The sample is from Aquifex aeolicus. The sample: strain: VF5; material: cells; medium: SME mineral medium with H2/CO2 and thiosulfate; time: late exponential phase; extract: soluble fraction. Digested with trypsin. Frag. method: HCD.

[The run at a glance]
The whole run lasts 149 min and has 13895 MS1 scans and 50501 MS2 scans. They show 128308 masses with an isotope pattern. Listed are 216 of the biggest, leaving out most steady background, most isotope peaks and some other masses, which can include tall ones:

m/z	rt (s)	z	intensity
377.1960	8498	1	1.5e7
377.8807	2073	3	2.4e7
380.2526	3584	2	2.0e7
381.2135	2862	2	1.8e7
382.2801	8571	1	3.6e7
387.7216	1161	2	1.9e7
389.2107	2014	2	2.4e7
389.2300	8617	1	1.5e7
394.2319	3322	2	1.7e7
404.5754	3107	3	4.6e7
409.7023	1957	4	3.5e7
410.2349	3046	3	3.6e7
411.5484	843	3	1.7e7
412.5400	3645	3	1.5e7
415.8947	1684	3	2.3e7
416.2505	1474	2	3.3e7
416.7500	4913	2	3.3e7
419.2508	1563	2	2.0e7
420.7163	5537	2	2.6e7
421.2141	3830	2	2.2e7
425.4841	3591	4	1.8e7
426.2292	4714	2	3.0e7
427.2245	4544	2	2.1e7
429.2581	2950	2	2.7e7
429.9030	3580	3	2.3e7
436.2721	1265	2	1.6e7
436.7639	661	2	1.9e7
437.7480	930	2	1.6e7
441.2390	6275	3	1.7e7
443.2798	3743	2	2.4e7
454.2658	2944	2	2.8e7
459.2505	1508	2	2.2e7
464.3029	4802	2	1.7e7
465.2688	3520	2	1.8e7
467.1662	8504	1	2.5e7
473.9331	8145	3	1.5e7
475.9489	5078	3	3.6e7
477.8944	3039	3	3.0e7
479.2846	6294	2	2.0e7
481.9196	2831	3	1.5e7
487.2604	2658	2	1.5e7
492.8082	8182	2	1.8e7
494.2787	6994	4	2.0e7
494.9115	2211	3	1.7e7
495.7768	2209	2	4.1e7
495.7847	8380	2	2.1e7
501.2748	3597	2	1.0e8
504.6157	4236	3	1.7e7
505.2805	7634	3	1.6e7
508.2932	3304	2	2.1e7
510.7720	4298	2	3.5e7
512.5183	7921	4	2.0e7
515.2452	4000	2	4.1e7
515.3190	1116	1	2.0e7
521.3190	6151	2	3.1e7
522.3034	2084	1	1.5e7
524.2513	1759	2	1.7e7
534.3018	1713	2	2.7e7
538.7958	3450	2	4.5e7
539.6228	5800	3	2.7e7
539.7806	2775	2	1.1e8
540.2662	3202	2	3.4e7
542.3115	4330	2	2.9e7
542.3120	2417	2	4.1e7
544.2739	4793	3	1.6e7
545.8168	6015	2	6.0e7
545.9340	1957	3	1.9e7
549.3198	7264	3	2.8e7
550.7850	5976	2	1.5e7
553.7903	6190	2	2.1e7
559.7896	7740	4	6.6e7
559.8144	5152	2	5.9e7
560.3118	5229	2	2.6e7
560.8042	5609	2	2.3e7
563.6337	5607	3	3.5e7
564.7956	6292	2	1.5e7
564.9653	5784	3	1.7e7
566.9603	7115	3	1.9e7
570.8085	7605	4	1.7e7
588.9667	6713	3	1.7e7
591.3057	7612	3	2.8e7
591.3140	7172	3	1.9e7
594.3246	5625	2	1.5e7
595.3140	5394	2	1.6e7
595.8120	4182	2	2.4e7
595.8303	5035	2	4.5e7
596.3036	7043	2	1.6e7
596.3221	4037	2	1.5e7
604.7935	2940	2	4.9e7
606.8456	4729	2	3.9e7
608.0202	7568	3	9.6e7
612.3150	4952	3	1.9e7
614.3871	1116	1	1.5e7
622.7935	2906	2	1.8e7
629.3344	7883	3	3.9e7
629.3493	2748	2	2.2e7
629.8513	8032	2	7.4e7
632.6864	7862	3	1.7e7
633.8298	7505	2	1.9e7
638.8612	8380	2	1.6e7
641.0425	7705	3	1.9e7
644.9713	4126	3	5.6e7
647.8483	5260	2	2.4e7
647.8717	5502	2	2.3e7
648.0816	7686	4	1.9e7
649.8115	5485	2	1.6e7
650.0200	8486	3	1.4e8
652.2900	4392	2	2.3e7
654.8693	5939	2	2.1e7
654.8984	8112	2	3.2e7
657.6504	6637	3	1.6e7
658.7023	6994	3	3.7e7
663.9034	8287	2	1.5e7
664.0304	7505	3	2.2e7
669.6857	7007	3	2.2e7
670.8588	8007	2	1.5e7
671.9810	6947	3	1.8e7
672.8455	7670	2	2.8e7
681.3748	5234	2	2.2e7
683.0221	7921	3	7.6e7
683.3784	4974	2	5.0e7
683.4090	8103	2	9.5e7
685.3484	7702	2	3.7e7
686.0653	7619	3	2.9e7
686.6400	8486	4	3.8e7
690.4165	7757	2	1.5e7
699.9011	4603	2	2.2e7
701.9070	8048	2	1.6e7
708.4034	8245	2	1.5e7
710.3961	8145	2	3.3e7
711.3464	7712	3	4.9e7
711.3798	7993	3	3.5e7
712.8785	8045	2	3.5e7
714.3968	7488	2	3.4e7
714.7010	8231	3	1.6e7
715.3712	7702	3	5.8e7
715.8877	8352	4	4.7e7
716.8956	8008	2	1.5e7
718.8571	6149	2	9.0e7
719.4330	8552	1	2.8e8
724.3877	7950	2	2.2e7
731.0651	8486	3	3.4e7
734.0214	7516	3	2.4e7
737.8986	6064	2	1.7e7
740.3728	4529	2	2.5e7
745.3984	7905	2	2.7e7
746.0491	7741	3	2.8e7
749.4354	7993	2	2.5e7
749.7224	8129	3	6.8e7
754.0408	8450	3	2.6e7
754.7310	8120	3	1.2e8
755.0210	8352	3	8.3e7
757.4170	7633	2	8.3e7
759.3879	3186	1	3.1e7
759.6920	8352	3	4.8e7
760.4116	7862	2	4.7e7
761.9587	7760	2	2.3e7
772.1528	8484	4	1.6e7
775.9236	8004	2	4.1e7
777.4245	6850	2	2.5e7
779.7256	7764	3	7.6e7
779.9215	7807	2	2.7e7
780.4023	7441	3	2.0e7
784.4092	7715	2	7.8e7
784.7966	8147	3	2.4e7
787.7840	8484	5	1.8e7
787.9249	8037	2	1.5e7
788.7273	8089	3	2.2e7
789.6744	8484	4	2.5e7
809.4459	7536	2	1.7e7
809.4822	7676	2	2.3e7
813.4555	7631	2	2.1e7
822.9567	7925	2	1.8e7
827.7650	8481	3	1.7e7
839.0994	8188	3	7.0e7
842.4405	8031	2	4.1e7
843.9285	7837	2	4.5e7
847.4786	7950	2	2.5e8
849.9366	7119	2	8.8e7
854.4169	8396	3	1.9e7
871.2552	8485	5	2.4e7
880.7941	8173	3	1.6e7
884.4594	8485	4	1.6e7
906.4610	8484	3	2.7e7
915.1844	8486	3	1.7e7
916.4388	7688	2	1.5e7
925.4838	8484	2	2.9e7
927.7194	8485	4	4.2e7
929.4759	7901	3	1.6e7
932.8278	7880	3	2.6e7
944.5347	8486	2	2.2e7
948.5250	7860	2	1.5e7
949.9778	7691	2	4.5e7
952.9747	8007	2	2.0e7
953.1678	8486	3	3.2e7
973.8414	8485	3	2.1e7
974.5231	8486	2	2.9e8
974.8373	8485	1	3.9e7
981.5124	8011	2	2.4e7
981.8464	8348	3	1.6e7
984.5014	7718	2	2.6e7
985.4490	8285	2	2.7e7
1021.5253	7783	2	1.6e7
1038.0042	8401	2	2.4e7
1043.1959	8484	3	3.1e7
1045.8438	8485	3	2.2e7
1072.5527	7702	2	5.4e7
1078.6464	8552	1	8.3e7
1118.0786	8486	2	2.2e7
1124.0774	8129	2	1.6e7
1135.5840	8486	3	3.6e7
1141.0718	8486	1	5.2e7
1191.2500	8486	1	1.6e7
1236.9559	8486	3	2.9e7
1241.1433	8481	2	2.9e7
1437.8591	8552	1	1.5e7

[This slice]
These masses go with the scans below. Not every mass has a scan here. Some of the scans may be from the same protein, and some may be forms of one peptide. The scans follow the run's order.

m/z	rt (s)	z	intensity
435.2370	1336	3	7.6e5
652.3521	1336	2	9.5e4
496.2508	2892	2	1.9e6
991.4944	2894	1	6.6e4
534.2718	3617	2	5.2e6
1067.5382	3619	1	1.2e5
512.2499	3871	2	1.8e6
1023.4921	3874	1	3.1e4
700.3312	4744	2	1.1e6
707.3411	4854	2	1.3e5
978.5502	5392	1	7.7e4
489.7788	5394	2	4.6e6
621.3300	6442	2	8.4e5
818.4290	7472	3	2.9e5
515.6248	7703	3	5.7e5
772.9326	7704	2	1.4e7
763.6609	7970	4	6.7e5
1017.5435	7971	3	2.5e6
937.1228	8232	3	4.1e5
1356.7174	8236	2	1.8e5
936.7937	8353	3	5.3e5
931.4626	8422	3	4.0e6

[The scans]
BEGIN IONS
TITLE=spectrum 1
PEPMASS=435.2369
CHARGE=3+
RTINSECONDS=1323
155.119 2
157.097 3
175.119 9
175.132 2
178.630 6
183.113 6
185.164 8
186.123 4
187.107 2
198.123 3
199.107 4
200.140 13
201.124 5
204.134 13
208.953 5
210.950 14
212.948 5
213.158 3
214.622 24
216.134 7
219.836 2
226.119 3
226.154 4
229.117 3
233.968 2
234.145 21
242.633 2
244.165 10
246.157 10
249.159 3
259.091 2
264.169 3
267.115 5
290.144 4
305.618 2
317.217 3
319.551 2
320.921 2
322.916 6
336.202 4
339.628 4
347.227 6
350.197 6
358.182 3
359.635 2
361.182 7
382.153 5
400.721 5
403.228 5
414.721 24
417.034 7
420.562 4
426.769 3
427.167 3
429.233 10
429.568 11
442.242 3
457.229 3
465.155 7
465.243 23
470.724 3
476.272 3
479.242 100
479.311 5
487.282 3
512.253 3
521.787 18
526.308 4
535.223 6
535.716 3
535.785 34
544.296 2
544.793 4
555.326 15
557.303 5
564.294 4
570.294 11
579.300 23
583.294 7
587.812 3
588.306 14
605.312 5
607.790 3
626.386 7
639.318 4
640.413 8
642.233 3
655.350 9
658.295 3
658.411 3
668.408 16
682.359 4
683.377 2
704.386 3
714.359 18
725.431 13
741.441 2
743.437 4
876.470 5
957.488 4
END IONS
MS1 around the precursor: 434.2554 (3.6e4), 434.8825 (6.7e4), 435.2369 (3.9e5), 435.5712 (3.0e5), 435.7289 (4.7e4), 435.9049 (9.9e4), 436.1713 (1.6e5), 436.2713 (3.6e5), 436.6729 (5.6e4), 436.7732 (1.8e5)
Sequence: RRDTAVEELSK (high)
Peaks accounted for: 234.145 -> y2; 347.227 -> y3; 476.272 -> y4; 605.312 -> y5; 704.386 -> y6; 876.470 -> y8; 214.622 -> b3++; 350.197 -> b6++; 414.721 -> b7++; 479.242 -> b8++; 535.785 -> b9++; 579.300 -> b10++; 216.134 -> y2-H2O; 512.253 -> b4-NH3; 583.294 -> b5-NH3; 682.359 -> b6-NH3; 470.724 -> b8-NH3++; 570.294 -> b10-H2O++; 429.233 -> prec-H2O+++; 183.113 -> internal-LS-H2O; 201.124 -> internal-LS; 229.117 -> internal-VE; 259.091 -> internal-EE; 429.568 -> prec-H2O+++ M+1

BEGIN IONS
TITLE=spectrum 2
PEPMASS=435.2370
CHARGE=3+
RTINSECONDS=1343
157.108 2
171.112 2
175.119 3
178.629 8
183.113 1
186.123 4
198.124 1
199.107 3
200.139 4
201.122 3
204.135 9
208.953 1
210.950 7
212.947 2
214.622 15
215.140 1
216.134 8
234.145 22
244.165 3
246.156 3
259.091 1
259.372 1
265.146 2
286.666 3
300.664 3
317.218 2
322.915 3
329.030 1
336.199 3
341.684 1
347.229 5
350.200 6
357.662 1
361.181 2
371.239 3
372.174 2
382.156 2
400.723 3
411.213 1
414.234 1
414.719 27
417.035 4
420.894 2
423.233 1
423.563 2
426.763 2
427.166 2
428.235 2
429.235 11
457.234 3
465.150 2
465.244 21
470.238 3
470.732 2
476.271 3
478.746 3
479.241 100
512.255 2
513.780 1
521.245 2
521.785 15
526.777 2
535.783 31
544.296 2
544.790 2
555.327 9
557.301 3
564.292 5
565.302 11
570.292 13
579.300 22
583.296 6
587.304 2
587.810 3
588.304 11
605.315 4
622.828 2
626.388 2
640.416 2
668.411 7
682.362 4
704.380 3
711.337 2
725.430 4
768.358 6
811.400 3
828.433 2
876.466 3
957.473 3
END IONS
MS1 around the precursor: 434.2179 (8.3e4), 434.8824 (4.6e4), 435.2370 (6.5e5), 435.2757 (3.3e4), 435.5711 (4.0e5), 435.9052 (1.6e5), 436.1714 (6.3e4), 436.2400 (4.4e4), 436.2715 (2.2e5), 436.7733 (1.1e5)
Same precursor as scan 1 and at about the same time. Recurring here: that scan's b9++, b10++, y2, y3, y4, y5, y6 and y8.
Sequence: RRDTAVEELSK (high)
Peaks accounted for: 234.145 -> y2; 347.229 -> y3; 476.271 -> y4; 605.315 -> y5; 704.380 -> y6; 876.466 -> y8; 157.108 -> b2++; 428.235 -> b3; 214.622 -> b3++; 265.146 -> b4++; 300.664 -> b5++; 350.200 -> b6++; 828.433 -> b7; 414.719 -> b7++; 957.473 -> b8; 479.241 -> b8++; 535.783 -> b9++; 579.300 -> b10++; 216.134 -> y2-H2O; 587.304 -> y5-H2O; 565.302 -> y10-H2O++; 411.213 -> b3-NH3; 512.255 -> b4-NH3; 583.296 -> b5-NH3; 682.362 -> b6-NH3; 341.684 -> b6-NH3++; 811.400 -> b7-NH3; 470.238 -> b8-H2O++; 470.732 -> b8-NH3++; 526.777 -> b9-H2O++; 570.292 -> b10-H2O++; 429.235 -> prec-H2O+++; 171.112 -> internal-AV; 183.113 -> internal-LS-H2O; 201.122 -> internal-LS; 259.091 -> internal-EE; 372.174 -> internal-EEL

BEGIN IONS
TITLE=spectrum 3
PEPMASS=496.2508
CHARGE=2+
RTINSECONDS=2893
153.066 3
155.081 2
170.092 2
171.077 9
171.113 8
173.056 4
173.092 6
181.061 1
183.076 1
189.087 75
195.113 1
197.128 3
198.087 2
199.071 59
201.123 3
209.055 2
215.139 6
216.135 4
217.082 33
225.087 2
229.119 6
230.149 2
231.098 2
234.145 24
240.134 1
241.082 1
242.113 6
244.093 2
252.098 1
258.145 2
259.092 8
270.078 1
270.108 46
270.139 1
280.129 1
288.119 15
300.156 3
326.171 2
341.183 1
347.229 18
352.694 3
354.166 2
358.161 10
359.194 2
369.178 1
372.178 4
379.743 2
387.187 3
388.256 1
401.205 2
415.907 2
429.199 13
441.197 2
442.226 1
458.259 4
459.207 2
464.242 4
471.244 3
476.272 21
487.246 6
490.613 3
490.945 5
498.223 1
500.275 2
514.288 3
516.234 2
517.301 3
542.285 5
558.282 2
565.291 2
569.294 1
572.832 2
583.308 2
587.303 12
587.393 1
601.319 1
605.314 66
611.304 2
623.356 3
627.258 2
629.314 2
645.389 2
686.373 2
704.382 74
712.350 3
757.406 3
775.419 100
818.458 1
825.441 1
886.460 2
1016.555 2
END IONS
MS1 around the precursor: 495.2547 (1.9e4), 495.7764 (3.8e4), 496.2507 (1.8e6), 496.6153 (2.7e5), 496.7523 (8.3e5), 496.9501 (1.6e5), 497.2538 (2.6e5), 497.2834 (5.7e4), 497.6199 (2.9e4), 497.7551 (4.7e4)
Relative to scan 1, the neutral mass is about 312.20 Da lighter. Recurring here: scan 1's y2, y3, y4, y5 and y6.
Sequence: DTAVEELSK (high)
Peaks accounted for: 234.145 -> y2; 347.229 -> y3; 476.272 -> y4; 605.314 -> y5; 704.382 -> y6; 352.694 -> y6++; 775.419 -> y7; 217.082 -> b2; 288.119 -> b3; 387.187 -> b4; 516.234 -> b5; 216.135 -> y2-H2O; 458.259 -> y4-H2O; 587.303 -> y5-H2O; 686.373 -> y6-H2O; 757.406 -> y7-H2O; 199.071 -> b2-H2O; 270.108 -> b3-H2O; 369.178 -> b4-H2O; 498.223 -> b5-H2O; 627.258 -> b6-H2O; 189.087 -> a2; 359.194 -> a4; 487.246 -> prec-H2O++; 155.081 -> internal-TA-H2O; 171.113 -> internal-AV; 173.092 -> internal-TA; 201.123 -> internal-LS; 229.119 -> internal-VE; 231.098 -> internal-EE-CO; 241.082 -> internal-EE-H2O; 259.092 -> internal-EE; 300.156 -> internal-AVE; 354.166 -> internal-EEL-H2O; 358.161 -> internal-VEE; 372.178 -> internal-EEL; 401.205 -> internal-TAVE; 429.199 -> internal-AVEE; 459.207 -> internal-EELS; 471.244 -> internal-VEEL

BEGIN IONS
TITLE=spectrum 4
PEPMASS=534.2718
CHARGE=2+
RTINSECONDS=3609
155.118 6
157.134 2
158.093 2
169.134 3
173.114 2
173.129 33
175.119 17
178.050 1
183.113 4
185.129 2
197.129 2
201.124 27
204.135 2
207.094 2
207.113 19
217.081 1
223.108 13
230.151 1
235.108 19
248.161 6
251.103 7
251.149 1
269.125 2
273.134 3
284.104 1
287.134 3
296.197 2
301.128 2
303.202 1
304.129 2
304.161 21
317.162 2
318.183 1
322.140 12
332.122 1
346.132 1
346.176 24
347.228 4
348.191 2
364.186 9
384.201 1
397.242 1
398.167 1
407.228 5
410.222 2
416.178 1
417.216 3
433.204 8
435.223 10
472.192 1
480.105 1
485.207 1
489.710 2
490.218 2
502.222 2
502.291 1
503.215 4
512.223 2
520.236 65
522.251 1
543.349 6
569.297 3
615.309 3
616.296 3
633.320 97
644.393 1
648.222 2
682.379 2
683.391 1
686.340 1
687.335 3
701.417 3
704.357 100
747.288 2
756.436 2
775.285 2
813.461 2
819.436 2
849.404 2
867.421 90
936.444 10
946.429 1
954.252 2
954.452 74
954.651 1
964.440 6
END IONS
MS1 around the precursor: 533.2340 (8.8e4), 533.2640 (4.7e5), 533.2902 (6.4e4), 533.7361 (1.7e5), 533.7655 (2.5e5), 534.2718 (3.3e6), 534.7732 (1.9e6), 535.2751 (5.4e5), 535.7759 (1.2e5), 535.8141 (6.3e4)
Sequence: LSYALSEER (high)
Peaks accounted for: 175.119 -> y1; 304.161 -> y2; 433.204 -> y3; 520.236 -> y4; 633.320 -> y5; 317.162 -> y5++; 704.357 -> y6; 867.421 -> y7; 954.452 -> y8; 201.124 -> b2; 364.186 -> b3; 435.223 -> b4; 158.093 -> y1-NH3; 287.134 -> y2-NH3; 416.178 -> y3-NH3; 502.222 -> y4-H2O; 615.309 -> y5-H2O; 616.296 -> y5-NH3; 686.340 -> y6-H2O; 687.335 -> y6-NH3; 849.404 -> y7-H2O; 936.444 -> y8-H2O; 183.113 -> b2-H2O; 346.176 -> b3-H2O; 417.216 -> b4-H2O; 173.129 -> a2; 407.228 -> a4; 157.134 -> internal-AL-CO; 185.129 -> internal-AL; 207.113 -> internal-YA-CO; 217.081 -> internal-SE; 223.108 -> internal-SY-CO; 235.108 -> internal-YA; 251.103 -> internal-SY; 304.129 -> internal-SYA-H2O; 322.140 -> internal-SYA; 348.191 -> internal-YAL
Likely co-fragmented peptide: FVHLAWHR (2+, m/z 533.29): 384.201 -> b3; 569.297 -> y4; 682.379 -> y5; 819.436 -> y6

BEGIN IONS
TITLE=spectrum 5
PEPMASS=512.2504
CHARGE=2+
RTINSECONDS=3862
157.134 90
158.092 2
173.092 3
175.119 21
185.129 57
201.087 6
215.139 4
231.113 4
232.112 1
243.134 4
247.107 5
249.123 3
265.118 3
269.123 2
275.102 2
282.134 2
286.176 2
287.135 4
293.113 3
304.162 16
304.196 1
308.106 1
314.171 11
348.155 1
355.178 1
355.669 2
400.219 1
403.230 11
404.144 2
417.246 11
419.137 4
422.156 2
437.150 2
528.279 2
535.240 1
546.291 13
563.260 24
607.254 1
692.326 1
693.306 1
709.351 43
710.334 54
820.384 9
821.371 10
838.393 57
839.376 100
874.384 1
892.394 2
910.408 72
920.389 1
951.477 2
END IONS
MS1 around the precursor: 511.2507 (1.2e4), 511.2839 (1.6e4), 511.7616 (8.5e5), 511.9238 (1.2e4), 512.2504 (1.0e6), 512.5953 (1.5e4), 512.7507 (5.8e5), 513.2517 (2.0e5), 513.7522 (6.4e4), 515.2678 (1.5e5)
Sequence: IAEFC[Carbamidomethyl]VER (high)
Peaks accounted for: 175.119 -> y1; 304.162 -> y2; 403.230 -> y3; 563.260 -> y4; 282.134 -> y4++; 710.334 -> y5; 355.669 -> y5++; 839.376 -> y6; 910.408 -> y7; 185.129 -> b2; 314.171 -> b3; 158.092 -> y1-NH3; 287.135 -> y2-NH3; 693.306 -> y5-NH3; 892.394 -> y7-H2O; 157.134 -> a2; 286.176 -> a3; 173.092 -> internal-AE-CO; 201.087 -> internal-AE; 308.106 -> internal-FC[Carbamidomethyl]; 348.155 -> internal-AEF; 419.137 -> internal-EFC[Carbamidomethyl]-H2O; 437.150 -> internal-EFC[Carbamidomethyl]
Likely co-fragmented peptide: ALEYEIER (2+, m/z 511.76): 417.246 -> y3; 546.291 -> y4; 709.351 -> y5; 838.393 -> y6; 951.477 -> y7

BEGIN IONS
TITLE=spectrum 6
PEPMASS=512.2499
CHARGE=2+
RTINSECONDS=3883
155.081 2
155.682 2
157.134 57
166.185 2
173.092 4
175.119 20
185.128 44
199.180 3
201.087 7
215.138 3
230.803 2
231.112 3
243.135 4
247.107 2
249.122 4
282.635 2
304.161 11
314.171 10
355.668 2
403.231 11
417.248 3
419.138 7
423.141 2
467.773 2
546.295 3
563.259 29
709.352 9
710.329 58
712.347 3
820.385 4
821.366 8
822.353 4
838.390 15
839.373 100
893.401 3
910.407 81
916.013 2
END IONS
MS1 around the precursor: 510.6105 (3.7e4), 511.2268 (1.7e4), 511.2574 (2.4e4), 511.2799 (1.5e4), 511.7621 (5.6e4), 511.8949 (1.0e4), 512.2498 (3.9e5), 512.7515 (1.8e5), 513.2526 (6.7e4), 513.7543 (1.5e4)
Same precursor as scan 5 and at about the same time. The peaks in common include scan 5's y1, y2, y3, y4, y5, y5++, y6 and y7.
Sequence: IAEFC[Carbamidomethyl]VER (high)
Peaks accounted for: 175.119 -> y1; 304.161 -> y2; 403.231 -> y3; 563.259 -> y4; 710.329 -> y5; 355.668 -> y5++; 839.373 -> y6; 910.407 -> y7; 185.128 -> b2; 314.171 -> b3; 821.366 -> y6-H2O; 157.134 -> a2; 173.092 -> internal-AE-CO; 201.087 -> internal-AE

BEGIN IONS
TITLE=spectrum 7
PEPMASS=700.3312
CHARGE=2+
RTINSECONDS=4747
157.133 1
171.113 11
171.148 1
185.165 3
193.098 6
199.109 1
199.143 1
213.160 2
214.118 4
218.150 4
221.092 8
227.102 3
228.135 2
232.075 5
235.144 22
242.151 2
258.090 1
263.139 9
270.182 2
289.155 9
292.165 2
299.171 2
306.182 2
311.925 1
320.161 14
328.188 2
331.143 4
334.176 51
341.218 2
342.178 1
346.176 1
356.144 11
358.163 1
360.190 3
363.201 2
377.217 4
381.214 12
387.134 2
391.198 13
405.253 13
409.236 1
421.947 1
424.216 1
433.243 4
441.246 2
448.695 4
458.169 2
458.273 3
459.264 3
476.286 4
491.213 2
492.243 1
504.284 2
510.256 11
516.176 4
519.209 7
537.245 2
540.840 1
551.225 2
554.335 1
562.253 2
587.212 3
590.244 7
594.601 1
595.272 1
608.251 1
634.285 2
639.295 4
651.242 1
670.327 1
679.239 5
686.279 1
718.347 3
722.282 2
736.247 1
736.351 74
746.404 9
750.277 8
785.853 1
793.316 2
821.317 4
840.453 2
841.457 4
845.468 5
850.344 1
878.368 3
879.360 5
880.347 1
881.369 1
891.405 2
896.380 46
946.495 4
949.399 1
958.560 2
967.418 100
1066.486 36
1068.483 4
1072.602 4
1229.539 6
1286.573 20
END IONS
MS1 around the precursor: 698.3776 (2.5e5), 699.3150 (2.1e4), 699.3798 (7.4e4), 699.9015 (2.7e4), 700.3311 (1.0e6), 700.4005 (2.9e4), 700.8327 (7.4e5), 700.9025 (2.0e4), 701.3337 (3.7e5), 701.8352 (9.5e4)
Sequence: IGYVAC[Carbamidomethyl]PEEYAK (high)
Peaks accounted for: 218.150 -> y2; 381.214 -> y3; 510.256 -> y4; 639.295 -> y5; 736.351 -> y6; 896.380 -> y7; 448.695 -> y7++; 967.418 -> y8; 1066.486 -> y9; 1229.539 -> y10; 1286.573 -> y11; 171.113 -> b2; 334.176 -> b3; 433.243 -> b4; 504.284 -> b5; 363.201 -> y3-H2O; 492.243 -> y4-H2O; 718.347 -> y6-H2O; 878.368 -> y7-H2O; 879.360 -> y7-NH3; 306.182 -> a3; 405.253 -> a4; 476.286 -> a5; 193.098 -> internal-GY-CO; 199.109 -> internal-PE-CO; 221.092 -> internal-GY; 227.102 -> internal-PE; 232.075 -> internal-AC[Carbamidomethyl]; 235.144 -> internal-YV-CO; 258.090 -> internal-C[Carbamidomethyl]P; 263.139 -> internal-YV; 320.161 -> internal-GYV; 331.143 -> internal-VAC[Carbamidomethyl]; 356.144 -> internal-PEE; 387.134 -> internal-C[Carbamidomethyl]PE; 391.198 -> internal-GYVA; 458.169 -> internal-AC[Carbamidomethyl]PE; 516.176 -> internal-C[Carbamidomethyl]PEE; 519.209 -> internal-PEEY; 590.244 -> internal-PEEYA
Likely co-fragmented peptide: AAAINIVPTTTGAAK (2+, m/z 699.90): 214.118 -> b3; 441.246 -> b5; 746.404 -> y8; 845.468 -> y9; 958.560 -> y10; 1072.602 -> y11

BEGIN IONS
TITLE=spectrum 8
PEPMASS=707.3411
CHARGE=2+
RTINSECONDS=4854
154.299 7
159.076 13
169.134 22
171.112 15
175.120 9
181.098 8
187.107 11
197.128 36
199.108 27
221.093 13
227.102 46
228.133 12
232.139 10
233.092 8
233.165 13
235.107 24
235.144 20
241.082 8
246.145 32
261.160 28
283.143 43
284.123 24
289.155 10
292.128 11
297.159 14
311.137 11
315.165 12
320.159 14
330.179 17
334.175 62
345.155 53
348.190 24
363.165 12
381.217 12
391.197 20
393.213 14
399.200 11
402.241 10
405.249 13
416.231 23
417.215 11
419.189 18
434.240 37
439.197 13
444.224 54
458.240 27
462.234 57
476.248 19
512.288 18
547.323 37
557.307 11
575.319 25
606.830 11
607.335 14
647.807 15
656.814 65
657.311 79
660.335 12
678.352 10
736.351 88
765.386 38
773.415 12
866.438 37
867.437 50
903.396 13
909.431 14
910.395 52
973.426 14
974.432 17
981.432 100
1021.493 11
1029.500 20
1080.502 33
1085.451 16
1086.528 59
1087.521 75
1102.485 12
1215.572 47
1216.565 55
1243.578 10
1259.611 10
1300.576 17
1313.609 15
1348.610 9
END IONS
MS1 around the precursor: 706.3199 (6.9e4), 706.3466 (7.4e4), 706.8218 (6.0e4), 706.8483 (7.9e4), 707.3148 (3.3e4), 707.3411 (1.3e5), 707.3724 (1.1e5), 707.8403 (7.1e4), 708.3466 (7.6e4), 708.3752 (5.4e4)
Against scan 7, this peptide measures about 14.02 Da heavier. Recurring here: scan 7's b2, b3, y3 and y6. Shifted by that mass: that scan's y7 to 910.395, y8 to 981.432, y9 to 1080.502, y11 to 1300.576.
Sequence: IGYVAC[Propionamide]PEEYAK (medium)
Peaks accounted for: 381.217 -> y3; 736.351 -> y6; 910.395 -> y7; 981.432 -> y8; 1080.502 -> y9; 1300.576 -> y11; 171.112 -> b2; 334.175 -> b3

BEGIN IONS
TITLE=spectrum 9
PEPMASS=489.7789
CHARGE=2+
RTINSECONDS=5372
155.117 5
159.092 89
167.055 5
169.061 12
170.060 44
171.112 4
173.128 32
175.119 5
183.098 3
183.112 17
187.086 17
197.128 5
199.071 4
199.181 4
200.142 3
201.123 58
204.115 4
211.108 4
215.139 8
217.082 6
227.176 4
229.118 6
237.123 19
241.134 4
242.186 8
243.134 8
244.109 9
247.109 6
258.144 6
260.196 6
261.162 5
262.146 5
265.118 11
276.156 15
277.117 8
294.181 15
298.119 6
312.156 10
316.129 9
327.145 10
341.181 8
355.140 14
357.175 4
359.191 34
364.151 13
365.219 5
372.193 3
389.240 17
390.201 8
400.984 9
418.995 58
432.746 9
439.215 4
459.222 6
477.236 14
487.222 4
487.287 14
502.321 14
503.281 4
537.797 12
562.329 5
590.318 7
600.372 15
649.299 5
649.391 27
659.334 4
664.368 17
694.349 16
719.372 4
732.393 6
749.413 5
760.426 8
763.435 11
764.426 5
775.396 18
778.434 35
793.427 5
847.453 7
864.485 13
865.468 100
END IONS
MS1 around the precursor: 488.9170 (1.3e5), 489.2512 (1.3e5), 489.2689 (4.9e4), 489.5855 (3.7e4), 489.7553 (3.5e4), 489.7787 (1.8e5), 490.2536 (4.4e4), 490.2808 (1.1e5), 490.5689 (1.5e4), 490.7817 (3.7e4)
Sequence: LSEFLLEK (high)
Peaks accounted for: 276.156 -> y2; 389.240 -> y3; 502.321 -> y4; 649.391 -> y5; 778.434 -> y6; 865.468 -> y7; 201.123 -> b2; 477.236 -> b4; 590.318 -> b5; 258.144 -> y2-H2O; 760.426 -> y6-H2O; 847.453 -> y7-H2O; 183.112 -> b2-H2O; 312.156 -> b3-H2O; 459.222 -> b4-H2O; 173.128 -> a2; 364.151 -> internal-SEF; 372.193 -> internal-EFL-H2O; 390.201 -> internal-EFL
Likely co-fragmented peptide: EGWEVTYLKPDK (3+, m/z 488.92): 359.191 -> y3; 487.287 -> y4; 600.372 -> y5; 763.435 -> y6; 864.485 -> y7

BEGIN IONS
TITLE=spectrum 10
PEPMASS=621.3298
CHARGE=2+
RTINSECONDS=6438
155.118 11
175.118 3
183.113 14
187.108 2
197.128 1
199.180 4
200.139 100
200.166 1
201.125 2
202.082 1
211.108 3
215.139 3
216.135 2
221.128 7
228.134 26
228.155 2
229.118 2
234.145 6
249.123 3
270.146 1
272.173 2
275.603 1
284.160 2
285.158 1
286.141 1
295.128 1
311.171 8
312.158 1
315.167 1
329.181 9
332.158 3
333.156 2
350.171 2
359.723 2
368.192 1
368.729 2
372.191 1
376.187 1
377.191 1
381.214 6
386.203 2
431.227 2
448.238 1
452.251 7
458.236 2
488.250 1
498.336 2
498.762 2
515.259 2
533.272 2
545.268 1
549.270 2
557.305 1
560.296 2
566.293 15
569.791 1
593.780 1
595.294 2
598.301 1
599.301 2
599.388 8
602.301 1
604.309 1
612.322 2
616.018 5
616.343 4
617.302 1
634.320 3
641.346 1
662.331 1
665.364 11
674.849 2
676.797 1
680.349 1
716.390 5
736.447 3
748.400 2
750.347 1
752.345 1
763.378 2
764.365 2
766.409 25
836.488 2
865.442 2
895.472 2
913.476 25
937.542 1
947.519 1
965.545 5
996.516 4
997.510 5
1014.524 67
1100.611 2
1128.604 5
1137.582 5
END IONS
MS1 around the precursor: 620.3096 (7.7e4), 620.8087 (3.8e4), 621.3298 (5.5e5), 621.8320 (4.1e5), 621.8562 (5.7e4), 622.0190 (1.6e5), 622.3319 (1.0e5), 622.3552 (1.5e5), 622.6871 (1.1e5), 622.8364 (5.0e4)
Sequence: NITFTVNAFSK (high)
Peaks accounted for: 234.145 -> y2; 381.214 -> y3; 452.251 -> y4; 566.293 -> y5; 665.364 -> y6; 766.409 -> y7; 913.476 -> y8; 1014.524 -> y9; 228.134 -> b2; 329.181 -> b3; 216.135 -> y2-H2O; 549.270 -> y5-NH3; 748.400 -> y7-H2O; 895.472 -> y8-H2O; 448.238 -> y8-H2O++; 996.516 -> y9-H2O; 498.762 -> y9-H2O++; 211.108 -> b2-NH3; 311.171 -> b3-H2O; 312.158 -> b3-NH3; 458.236 -> b4-H2O; 200.139 -> a2; 612.322 -> prec-H2O++; 183.113 -> internal-TV-H2O; 197.128 -> internal-IT-H2O; 201.125 -> internal-TV; 215.139 -> internal-IT; 221.128 -> internal-TF-CO; 249.123 -> internal-TF; 285.158 -> internal-VNA; 315.167 -> internal-TVN; 332.158 -> internal-TFT-H2O; 333.156 -> internal-NAF; 350.171 -> internal-TFT; 386.203 -> internal-TVNA
Likely co-fragmented peptide: LGGRPILEEYHTLIPR (3+, m/z 622.02): 175.118 -> y1; 272.173 -> y2; 498.336 -> y4; 599.388 -> y5; 736.447 -> y6; 965.545 -> b9; 1128.604 -> b10

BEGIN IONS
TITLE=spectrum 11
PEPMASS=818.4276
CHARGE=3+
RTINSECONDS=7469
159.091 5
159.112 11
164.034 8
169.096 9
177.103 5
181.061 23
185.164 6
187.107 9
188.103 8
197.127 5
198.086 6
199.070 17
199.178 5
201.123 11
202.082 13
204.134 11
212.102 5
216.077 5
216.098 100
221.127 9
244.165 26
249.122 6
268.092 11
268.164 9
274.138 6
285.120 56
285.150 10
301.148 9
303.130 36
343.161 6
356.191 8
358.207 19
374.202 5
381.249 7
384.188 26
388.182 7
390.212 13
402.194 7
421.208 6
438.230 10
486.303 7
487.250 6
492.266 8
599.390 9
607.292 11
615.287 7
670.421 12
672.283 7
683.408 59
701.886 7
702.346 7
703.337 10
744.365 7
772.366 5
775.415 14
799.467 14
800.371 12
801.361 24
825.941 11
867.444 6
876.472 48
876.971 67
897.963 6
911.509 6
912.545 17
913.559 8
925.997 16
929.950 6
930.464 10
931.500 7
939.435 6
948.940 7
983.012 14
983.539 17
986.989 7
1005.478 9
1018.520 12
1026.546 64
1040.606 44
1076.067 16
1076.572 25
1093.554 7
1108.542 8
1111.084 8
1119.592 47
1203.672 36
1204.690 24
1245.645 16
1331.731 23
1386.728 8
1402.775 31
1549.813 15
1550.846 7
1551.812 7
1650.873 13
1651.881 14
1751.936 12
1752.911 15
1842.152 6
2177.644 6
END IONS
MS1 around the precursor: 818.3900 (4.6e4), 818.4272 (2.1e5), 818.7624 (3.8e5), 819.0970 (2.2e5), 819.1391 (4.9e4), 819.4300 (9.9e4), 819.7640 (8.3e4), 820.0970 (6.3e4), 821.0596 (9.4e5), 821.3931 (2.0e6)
Sequence: SQSVSNVTTFAQYGALEALKNPK (high)
Peaks accounted for: 244.165 -> y2; 358.207 -> y3; 486.303 -> y4; 599.390 -> y5; 670.421 -> y6; 799.467 -> y7; 912.545 -> y8; 1040.606 -> y10; 1203.672 -> y11; 1331.731 -> y12; 1402.775 -> y13; 701.886 -> y13++; 1549.813 -> y14; 775.415 -> y14++; 1650.873 -> y15; 825.941 -> y15++; 1751.936 -> y16; 876.472 -> y16++; 925.997 -> y17++; 983.012 -> y18++; 1026.546 -> y19++; 1076.067 -> y20++; 1119.592 -> y21++; 216.098 -> b2; 303.130 -> b3; 402.194 -> b4; 702.346 -> b7; 1111.084 -> y21-NH3++; 198.086 -> b2-H2O; 199.070 -> b2-NH3; 285.120 -> b3-H2O; 384.188 -> b4-H2O; 188.103 -> a2; 374.202 -> a4; 159.112 -> internal-SV-CO; 169.096 -> internal-SV-H2O; 187.107 -> internal-SV; 201.123 -> internal-VT; 202.082 -> internal-SN; 212.102 -> internal-NP; 221.127 -> internal-TF-CO; 249.122 -> internal-TF; 274.138 -> internal-SVS; 301.148 -> internal-VSN; 388.182 -> internal-SVSN; 421.208 -> internal-TTFA; 876.971 -> y16++ M+1; 1076.572 -> y20++ M+1; 1651.881 -> y15 M+1

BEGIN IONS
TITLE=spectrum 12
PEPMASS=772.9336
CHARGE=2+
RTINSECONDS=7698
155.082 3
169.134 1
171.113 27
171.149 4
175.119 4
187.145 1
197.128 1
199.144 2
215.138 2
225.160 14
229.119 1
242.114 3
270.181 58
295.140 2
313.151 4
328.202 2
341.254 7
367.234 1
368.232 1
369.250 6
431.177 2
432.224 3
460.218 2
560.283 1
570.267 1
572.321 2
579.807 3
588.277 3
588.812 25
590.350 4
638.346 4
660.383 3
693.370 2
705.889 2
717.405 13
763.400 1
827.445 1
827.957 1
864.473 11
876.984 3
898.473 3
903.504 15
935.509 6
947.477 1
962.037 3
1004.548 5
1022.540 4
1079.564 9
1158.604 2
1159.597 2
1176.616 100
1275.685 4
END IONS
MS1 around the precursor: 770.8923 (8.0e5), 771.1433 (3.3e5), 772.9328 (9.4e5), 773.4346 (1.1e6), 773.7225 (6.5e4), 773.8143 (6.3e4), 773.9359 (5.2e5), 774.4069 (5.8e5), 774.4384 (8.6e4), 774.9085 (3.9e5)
Sequence: VAVVPGSAFGAPGFLR (high)
Peaks accounted for: 175.119 -> y1; 660.383 -> y6; 717.405 -> y7; 864.473 -> y8; 935.509 -> y9; 1022.540 -> y10; 1079.564 -> y11; 1176.616 -> y12; 588.812 -> y12++; 1275.685 -> y13; 638.346 -> y13++; 171.113 -> b2; 270.181 -> b3; 369.250 -> b4; 572.321 -> y5-NH3; 1158.604 -> y12-H2O; 1159.597 -> y12-NH3; 579.807 -> y12-H2O++; 341.254 -> a4; 155.082 -> internal-PG; 169.134 -> internal-VP-CO; 171.149 -> internal-VV-CO; 197.128 -> internal-VP; 199.144 -> internal-VV; 242.114 -> internal-PGS; 313.151 -> internal-PGSA; 367.234 -> internal-AVVP; 460.218 -> internal-PGSAF

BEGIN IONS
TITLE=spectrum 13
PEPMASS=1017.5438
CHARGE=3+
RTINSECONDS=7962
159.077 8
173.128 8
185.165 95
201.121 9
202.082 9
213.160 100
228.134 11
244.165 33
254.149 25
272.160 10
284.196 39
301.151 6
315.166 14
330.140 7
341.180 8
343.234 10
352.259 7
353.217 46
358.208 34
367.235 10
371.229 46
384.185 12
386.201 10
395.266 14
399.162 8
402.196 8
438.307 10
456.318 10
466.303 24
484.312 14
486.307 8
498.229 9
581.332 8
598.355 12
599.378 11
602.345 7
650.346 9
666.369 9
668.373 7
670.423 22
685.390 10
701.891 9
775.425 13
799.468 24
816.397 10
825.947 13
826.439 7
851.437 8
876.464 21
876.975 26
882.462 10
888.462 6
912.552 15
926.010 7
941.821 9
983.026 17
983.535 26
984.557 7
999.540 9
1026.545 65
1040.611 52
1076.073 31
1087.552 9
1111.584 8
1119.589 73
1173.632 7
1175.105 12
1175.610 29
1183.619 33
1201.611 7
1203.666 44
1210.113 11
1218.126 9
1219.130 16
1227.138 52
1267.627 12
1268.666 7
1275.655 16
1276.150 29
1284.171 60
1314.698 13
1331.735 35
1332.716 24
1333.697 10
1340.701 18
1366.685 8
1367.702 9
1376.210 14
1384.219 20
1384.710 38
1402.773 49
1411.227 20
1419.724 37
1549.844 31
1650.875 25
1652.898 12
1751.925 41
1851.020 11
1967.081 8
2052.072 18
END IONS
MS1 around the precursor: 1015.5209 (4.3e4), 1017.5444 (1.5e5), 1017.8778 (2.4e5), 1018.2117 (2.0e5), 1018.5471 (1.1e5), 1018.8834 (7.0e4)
Relative to scan 11, this peptide measures about 597.35 Da heavier. Recurring here: scan 11's y15++, y16, y16++, y17++, y18++, y19++, y20++ and y21++. Moved by the same mass: scan 11's b4 to 999.540 (b10 here).
Sequence: VIASLNSQSVSNVTTFAQYGALEALKNPK (high)
Peaks accounted for: 244.165 -> y2; 358.208 -> y3; 486.307 -> y4; 599.378 -> y5; 670.423 -> y6; 799.468 -> y7; 912.552 -> y8; 1040.611 -> y10; 1203.666 -> y11; 602.345 -> y11++; 1331.735 -> y12; 666.369 -> y12++; 1402.773 -> y13; 701.891 -> y13++; 1549.844 -> y14; 775.425 -> y14++; 1650.875 -> y15; 825.947 -> y15++; 1751.925 -> y16; 876.464 -> y16++; 1851.020 -> y17; 926.010 -> y17++; 983.026 -> y18++; 2052.072 -> y19; 1026.545 -> y19++; 1076.073 -> y20++; 1119.589 -> y21++; 1183.619 -> y22++; 1227.138 -> y23++; 1284.171 -> y24++; 1340.701 -> y25++; 1384.219 -> y26++; 1419.724 -> y27++; 213.160 -> b2; 284.196 -> b3; 371.229 -> b4; 484.312 -> b5; 598.355 -> b6; 685.390 -> b7; 999.540 -> b10; 341.180 -> y3-NH3; 1314.698 -> y12-NH3; 1175.105 -> y22-NH3++; 1218.126 -> y23-H2O++; 1275.655 -> y24-NH3++; 1411.227 -> y27-NH3++; 353.217 -> b4-H2O; 466.303 -> b5-H2O; 581.332 -> b6-NH3; 668.373 -> b7-NH3; 882.462 -> b9-H2O; 185.165 -> a2; 343.234 -> a4; 456.318 -> a5; 159.077 -> internal-AS; 173.128 -> internal-SL-CO; 201.121 -> internal-SL; 202.082 -> internal-NS; 228.134 -> internal-LN; 254.149 -> internal-IAS-H2O; 272.160 -> internal-IAS; 301.151 -> internal-VSN; 315.166 -> internal-SLN; 330.140 -> internal-NSQ; 386.201 -> internal-ASLN; 402.196 -> internal-SLNS; 983.535 -> y18++ M+1; 1175.610 -> y22-NH3++ M+1; 1276.150 -> y24-NH3++ M+1; 1384.710 -> y26++ M+1

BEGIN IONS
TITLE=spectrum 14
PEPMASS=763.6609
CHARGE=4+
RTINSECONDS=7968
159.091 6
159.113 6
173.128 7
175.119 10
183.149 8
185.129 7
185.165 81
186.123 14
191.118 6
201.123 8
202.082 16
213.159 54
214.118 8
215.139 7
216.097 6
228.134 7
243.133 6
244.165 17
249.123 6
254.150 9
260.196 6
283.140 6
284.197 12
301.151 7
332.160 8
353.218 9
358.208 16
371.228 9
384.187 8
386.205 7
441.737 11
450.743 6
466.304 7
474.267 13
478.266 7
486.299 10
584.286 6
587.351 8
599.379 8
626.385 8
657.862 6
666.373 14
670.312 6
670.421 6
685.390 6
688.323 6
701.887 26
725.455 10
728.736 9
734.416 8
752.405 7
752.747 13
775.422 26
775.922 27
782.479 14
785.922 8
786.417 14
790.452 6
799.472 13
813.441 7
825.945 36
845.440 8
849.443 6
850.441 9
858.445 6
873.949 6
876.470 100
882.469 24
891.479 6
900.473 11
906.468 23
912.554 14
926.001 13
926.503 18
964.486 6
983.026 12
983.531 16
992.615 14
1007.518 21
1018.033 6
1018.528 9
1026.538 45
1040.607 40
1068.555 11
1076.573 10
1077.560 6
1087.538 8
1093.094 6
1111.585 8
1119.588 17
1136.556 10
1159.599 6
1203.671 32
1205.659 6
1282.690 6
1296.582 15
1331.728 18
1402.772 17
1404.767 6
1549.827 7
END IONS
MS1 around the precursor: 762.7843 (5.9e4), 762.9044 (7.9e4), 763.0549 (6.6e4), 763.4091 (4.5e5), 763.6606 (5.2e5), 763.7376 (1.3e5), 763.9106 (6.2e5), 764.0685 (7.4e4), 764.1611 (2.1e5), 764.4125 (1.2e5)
Sequence: VIASLNSQSVSNVTTFAQYGALEALKNPK picked at isotope +1 (high)
Peaks accounted for: 244.165 -> y2; 358.208 -> y3; 486.299 -> y4; 670.421 -> y6; 799.472 -> y7; 912.554 -> y8; 1040.607 -> y10; 1203.671 -> y11; 1331.728 -> y12; 666.373 -> y12++; 1402.772 -> y13; 701.887 -> y13++; 1549.827 -> y14; 775.422 -> y14++; 825.945 -> y15++; 876.470 -> y16++; 926.001 -> y17++; 983.026 -> y18++; 1026.538 -> y19++; 1119.588 -> y21++; 213.159 -> b2; 284.197 -> b3; 371.228 -> b4; 685.390 -> b7; 813.441 -> b8; 900.473 -> b9; 657.862 -> y12-NH3++; 1018.033 -> y19-NH3++; 353.218 -> b4-H2O; 466.304 -> b5-H2O; 882.469 -> b9-H2O; 185.165 -> a2; 173.128 -> internal-SL-CO; 185.129 -> internal-IA; 186.123 -> internal-NV-CO; 201.123 -> internal-SL; 202.082 -> internal-NS; 214.118 -> internal-NV; 215.139 -> internal-LE-CO; 216.097 -> internal-SQ; 228.134 -> internal-LN; 243.133 -> internal-LE; 249.123 -> internal-TF; 283.140 -> internal-VSN-H2O; 301.151 -> internal-VSN; 386.205 -> internal-ASLN; 775.922 -> y14++ M+1; 926.503 -> y17++ M+1; 983.531 -> y18++ M+1; 1018.528 -> y19-NH3++ M+1

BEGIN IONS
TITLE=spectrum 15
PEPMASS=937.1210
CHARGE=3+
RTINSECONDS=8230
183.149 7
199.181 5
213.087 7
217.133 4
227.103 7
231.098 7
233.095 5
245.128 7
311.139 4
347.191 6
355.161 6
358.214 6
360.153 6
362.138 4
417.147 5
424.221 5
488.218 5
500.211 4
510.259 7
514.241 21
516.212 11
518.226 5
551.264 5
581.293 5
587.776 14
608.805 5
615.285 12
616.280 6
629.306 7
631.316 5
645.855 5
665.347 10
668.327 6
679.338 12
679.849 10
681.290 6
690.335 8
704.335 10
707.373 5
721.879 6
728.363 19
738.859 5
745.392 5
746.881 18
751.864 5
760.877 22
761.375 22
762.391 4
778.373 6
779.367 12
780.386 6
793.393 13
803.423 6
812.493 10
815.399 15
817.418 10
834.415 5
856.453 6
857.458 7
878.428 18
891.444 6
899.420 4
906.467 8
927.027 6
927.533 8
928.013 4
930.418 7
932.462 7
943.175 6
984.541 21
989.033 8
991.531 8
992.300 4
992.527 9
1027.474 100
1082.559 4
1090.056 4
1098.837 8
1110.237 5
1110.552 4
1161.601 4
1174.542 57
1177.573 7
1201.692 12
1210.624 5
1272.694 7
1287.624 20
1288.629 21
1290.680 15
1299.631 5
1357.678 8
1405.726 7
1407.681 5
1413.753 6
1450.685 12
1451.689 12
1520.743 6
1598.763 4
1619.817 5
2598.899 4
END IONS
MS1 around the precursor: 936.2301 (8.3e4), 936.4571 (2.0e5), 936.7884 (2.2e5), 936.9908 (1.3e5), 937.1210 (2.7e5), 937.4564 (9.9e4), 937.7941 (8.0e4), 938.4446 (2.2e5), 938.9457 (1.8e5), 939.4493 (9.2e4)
Sequence: IPGM[Oxidation]DVVKPEGAFYIFPDFSAYAEK picked at isotope +2 (fairly high)
Peaks accounted for: 347.191 -> y3; 510.259 -> y4; 581.293 -> y5; 668.327 -> y6; 815.399 -> y7; 930.418 -> y8; 1027.474 -> y9; 514.241 -> y9++; 1174.542 -> y10; 587.776 -> y10++; 1287.624 -> y11; 1450.685 -> y12; 1090.056 -> y19++; 629.306 -> b6; 728.363 -> b7; 856.453 -> b8; 1082.559 -> b10; 1210.624 -> b12; 1357.678 -> b13; 679.338 -> b13++; 1520.743 -> b14; 760.877 -> b14++; 817.418 -> b15++; 751.864 -> b14-H2O++; 183.149 -> a2; 213.087 -> internal-PD; 217.133 -> internal-FP-CO; 227.103 -> internal-PE; 245.128 -> internal-FP; 311.139 -> internal-FY; 355.161 -> internal-PEGA; 358.214 -> internal-IFP; 360.153 -> internal-FPD; 362.138 -> internal-M[Oxidation]DV; 417.147 -> internal-PGM[Oxidation]D; 424.221 -> internal-FYI; 516.212 -> internal-PGM[Oxidation]DV; 518.226 -> internal-PDFSA; 615.285 -> internal-PGM[Oxidation]DVV; 681.290 -> internal-PDFSAY; 761.375 -> b14++ M+1; 857.458 -> b8 M+1; 1288.629 -> y11 M+1; 1451.689 -> y12 M+1

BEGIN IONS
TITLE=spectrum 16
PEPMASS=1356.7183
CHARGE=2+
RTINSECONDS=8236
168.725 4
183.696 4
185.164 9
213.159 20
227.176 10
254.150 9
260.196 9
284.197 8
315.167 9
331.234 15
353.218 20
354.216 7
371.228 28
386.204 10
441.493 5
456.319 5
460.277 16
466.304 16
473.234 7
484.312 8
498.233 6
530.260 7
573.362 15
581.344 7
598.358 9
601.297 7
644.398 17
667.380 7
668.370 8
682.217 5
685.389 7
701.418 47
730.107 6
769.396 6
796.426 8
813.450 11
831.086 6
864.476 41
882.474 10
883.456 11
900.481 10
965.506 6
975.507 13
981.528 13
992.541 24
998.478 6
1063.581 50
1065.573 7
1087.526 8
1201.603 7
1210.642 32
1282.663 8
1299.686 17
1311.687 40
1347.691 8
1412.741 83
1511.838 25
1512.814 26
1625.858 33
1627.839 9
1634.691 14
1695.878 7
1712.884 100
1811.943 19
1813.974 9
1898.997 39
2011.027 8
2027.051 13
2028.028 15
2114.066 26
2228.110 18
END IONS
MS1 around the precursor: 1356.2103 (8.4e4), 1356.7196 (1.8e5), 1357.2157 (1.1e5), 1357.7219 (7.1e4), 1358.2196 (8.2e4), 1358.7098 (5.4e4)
Sequence: VIASLNSQSVSNVTTFAQYGALEALK picked at isotope +1 (high)
Peaks accounted for: 260.196 -> y2; 331.234 -> y3; 460.277 -> y4; 573.362 -> y5; 644.398 -> y6; 701.418 -> y7; 864.476 -> y8; 992.541 -> y9; 1063.581 -> y10; 1210.642 -> y11; 1311.687 -> y12; 1412.741 -> y13; 1625.858 -> y15; 1712.884 -> y16; 1811.943 -> y17; 1898.997 -> y18; 2027.051 -> y19; 2114.066 -> y20; 2228.110 -> y21; 213.159 -> b2; 284.197 -> b3; 371.228 -> b4; 484.312 -> b5; 598.358 -> b6; 685.389 -> b7; 813.450 -> b8; 900.481 -> b9; 1299.686 -> b13; 2011.027 -> b19; 975.507 -> y9-NH3; 1695.878 -> y16-NH3; 353.218 -> b4-H2O; 466.304 -> b5-H2O; 667.380 -> b7-H2O; 668.370 -> b7-NH3; 796.426 -> b8-NH3; 882.474 -> b9-H2O; 883.456 -> b9-NH3; 981.528 -> b10-H2O; 1282.663 -> b13-NH3; 185.164 -> a2; 456.319 -> a5; 1347.691 -> prec-NH3++; 315.167 -> internal-SLN; 386.204 -> internal-ASLN

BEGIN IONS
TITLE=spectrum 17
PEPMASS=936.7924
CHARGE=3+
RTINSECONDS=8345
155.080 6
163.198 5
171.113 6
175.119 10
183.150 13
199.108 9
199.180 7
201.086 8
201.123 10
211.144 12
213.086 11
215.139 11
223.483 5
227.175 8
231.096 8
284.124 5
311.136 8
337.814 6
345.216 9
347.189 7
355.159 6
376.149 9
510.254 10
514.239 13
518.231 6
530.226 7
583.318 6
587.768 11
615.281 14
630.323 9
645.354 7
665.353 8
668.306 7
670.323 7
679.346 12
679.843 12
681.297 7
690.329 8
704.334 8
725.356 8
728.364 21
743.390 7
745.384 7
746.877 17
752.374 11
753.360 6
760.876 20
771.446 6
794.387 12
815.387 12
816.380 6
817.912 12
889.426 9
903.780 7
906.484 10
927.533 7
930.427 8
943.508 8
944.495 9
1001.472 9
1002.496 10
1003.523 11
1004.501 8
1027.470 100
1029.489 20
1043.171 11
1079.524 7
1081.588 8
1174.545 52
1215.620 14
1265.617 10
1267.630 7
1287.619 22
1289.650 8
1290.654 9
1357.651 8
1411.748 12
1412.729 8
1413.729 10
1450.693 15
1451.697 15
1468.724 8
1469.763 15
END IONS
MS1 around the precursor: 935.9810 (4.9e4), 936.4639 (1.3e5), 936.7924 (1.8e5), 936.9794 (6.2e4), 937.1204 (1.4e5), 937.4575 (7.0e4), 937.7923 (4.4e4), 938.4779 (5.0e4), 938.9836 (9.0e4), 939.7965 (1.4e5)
Sequence: IPGM[Oxidation]DVVKPEGAFYIFPDFSAYAEK picked at isotope +1 (fairly high)
Peaks accounted for: 347.189 -> y3; 510.254 -> y4; 815.387 -> y7; 930.427 -> y8; 1027.470 -> y9; 514.239 -> y9++; 1174.545 -> y10; 587.768 -> y10++; 1287.619 -> y11; 1450.693 -> y12; 211.144 -> b2; 530.226 -> b5; 728.364 -> b7; 679.346 -> b13++; 760.876 -> b14++; 752.374 -> b14-NH3++; 183.150 -> a2; 284.124 -> internal-PEG; 355.159 -> internal-PEGA; 615.281 -> internal-PGM[Oxidation]DVV; 679.843 -> b13++ M+1; 1451.697 -> y12 M+1

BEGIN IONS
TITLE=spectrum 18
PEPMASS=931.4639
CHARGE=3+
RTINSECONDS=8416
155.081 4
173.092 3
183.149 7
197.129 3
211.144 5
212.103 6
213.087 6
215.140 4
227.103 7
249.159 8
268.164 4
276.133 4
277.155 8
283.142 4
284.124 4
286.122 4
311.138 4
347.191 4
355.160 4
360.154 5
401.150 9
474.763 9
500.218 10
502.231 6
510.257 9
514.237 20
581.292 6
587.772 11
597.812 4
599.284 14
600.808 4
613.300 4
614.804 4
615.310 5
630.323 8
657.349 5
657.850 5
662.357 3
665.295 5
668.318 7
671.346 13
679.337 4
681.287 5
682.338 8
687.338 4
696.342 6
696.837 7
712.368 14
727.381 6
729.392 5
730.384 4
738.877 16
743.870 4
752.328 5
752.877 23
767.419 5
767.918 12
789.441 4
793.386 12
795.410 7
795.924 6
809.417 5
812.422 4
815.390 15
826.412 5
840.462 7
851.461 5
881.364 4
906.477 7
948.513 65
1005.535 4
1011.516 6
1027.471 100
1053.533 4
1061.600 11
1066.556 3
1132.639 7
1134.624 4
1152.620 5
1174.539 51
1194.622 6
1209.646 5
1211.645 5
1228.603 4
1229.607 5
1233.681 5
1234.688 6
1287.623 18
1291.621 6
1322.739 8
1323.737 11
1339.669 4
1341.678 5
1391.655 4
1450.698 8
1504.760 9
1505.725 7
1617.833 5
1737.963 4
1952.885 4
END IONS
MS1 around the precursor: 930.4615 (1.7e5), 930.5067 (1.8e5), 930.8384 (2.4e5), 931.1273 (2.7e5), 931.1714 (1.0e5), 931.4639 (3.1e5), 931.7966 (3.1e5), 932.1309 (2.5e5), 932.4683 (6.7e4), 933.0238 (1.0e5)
Sequence: IPGMDVVKPEGAFYIFPDFSAYAEK picked at isotope +1 (high)
Peaks accounted for: 347.191 -> y3; 510.257 -> y4; 581.292 -> y5; 668.318 -> y6; 815.390 -> y7; 1027.471 -> y9; 1174.539 -> y10; 587.772 -> y10++; 1287.623 -> y11; 1450.698 -> y12; 211.144 -> b2; 268.164 -> b3; 514.237 -> b5; 613.300 -> b6; 712.368 -> b7; 840.462 -> b8; 1066.556 -> b10; 1194.622 -> b12; 597.812 -> b12++; 1341.678 -> b13; 671.346 -> b13++; 1504.760 -> b14; 752.877 -> b14++; 1617.833 -> b15; 809.417 -> b15++; 743.870 -> b14-H2O++; 183.149 -> a2; 155.081 -> internal-PG; 213.087 -> internal-PD; 227.103 -> internal-PE; 249.159 -> internal-YI-CO; 276.133 -> internal-GAF; 277.155 -> internal-YI; 283.142 -> internal-FY-CO; 284.124 -> internal-PEG; 286.122 -> internal-PGM; 311.138 -> internal-FY; 355.160 -> internal-PEGA; 360.154 -> internal-FPD; 401.150 -> internal-PGMD; 500.218 -> internal-PGMDV; 502.231 -> internal-PEGAF; 599.284 -> internal-PGMDVV; 665.295 -> internal-PEGAFY; 681.287 -> internal-PDFSAY

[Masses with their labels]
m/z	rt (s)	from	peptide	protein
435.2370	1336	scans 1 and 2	RRDTAVEELSK	aspC
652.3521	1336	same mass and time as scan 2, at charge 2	RRDTAVEELSK	aspC
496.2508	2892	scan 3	DTAVEELSK	aspC
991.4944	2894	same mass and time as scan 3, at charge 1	DTAVEELSK	aspC
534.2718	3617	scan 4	LSYALSEER	aspC
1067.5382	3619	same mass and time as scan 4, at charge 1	LSYALSEER	aspC
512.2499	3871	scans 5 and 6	IAEFC[Carbamidomethyl]VER	aspC
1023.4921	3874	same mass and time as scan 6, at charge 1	IAEFC[Carbamidomethyl]VER	aspC
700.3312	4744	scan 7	IGYVAC[Carbamidomethyl]PEEYAK	aspC
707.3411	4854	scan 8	IGYVAC[Propionamide]PEEYAK (uncertain)	aspC, if the peptide is right
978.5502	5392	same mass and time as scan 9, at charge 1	LSEFLLEK	aspC
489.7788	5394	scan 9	LSEFLLEK	aspC
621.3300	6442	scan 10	NITFTVNAFSK	aspC
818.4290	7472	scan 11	SQSVSNVTTFAQYGALEALKNPK	aspC
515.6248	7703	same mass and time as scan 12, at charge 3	VAVVPGSAFGAPGFLR	aspC
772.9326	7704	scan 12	VAVVPGSAFGAPGFLR	aspC
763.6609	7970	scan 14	VIASLNSQSVSNVTTFAQYGALEALKNPK picked at isotope +1	aspC
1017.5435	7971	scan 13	VIASLNSQSVSNVTTFAQYGALEALKNPK	aspC
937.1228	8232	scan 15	IPGM[Oxidation]DVVKPEGAFYIFPDFSAYAEK picked at isotope +2	aspC
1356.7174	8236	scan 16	VIASLNSQSVSNVTTFAQYGALEALK picked at isotope +1	aspC
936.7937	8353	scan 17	IPGM[Oxidation]DVVKPEGAFYIFPDFSAYAEK picked at isotope +1	aspC
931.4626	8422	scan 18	IPGMDVVKPEGAFYIFPDFSAYAEK picked at isotope +1	aspC

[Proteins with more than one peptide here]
- Scans 1, 2, 3, 4, 5, 6, 7, 9, 10, 11, 12, 13, 14, 15, 16, 17 and 18: 12 peptides of Probable aspartate/prephenate aminotransferase (aspC, O67781). These scans cover residues 190-197, 229-239, 248-288, 303-338, 345-352 and 355-379 of its 394 residues. Scan 8 may belong here too.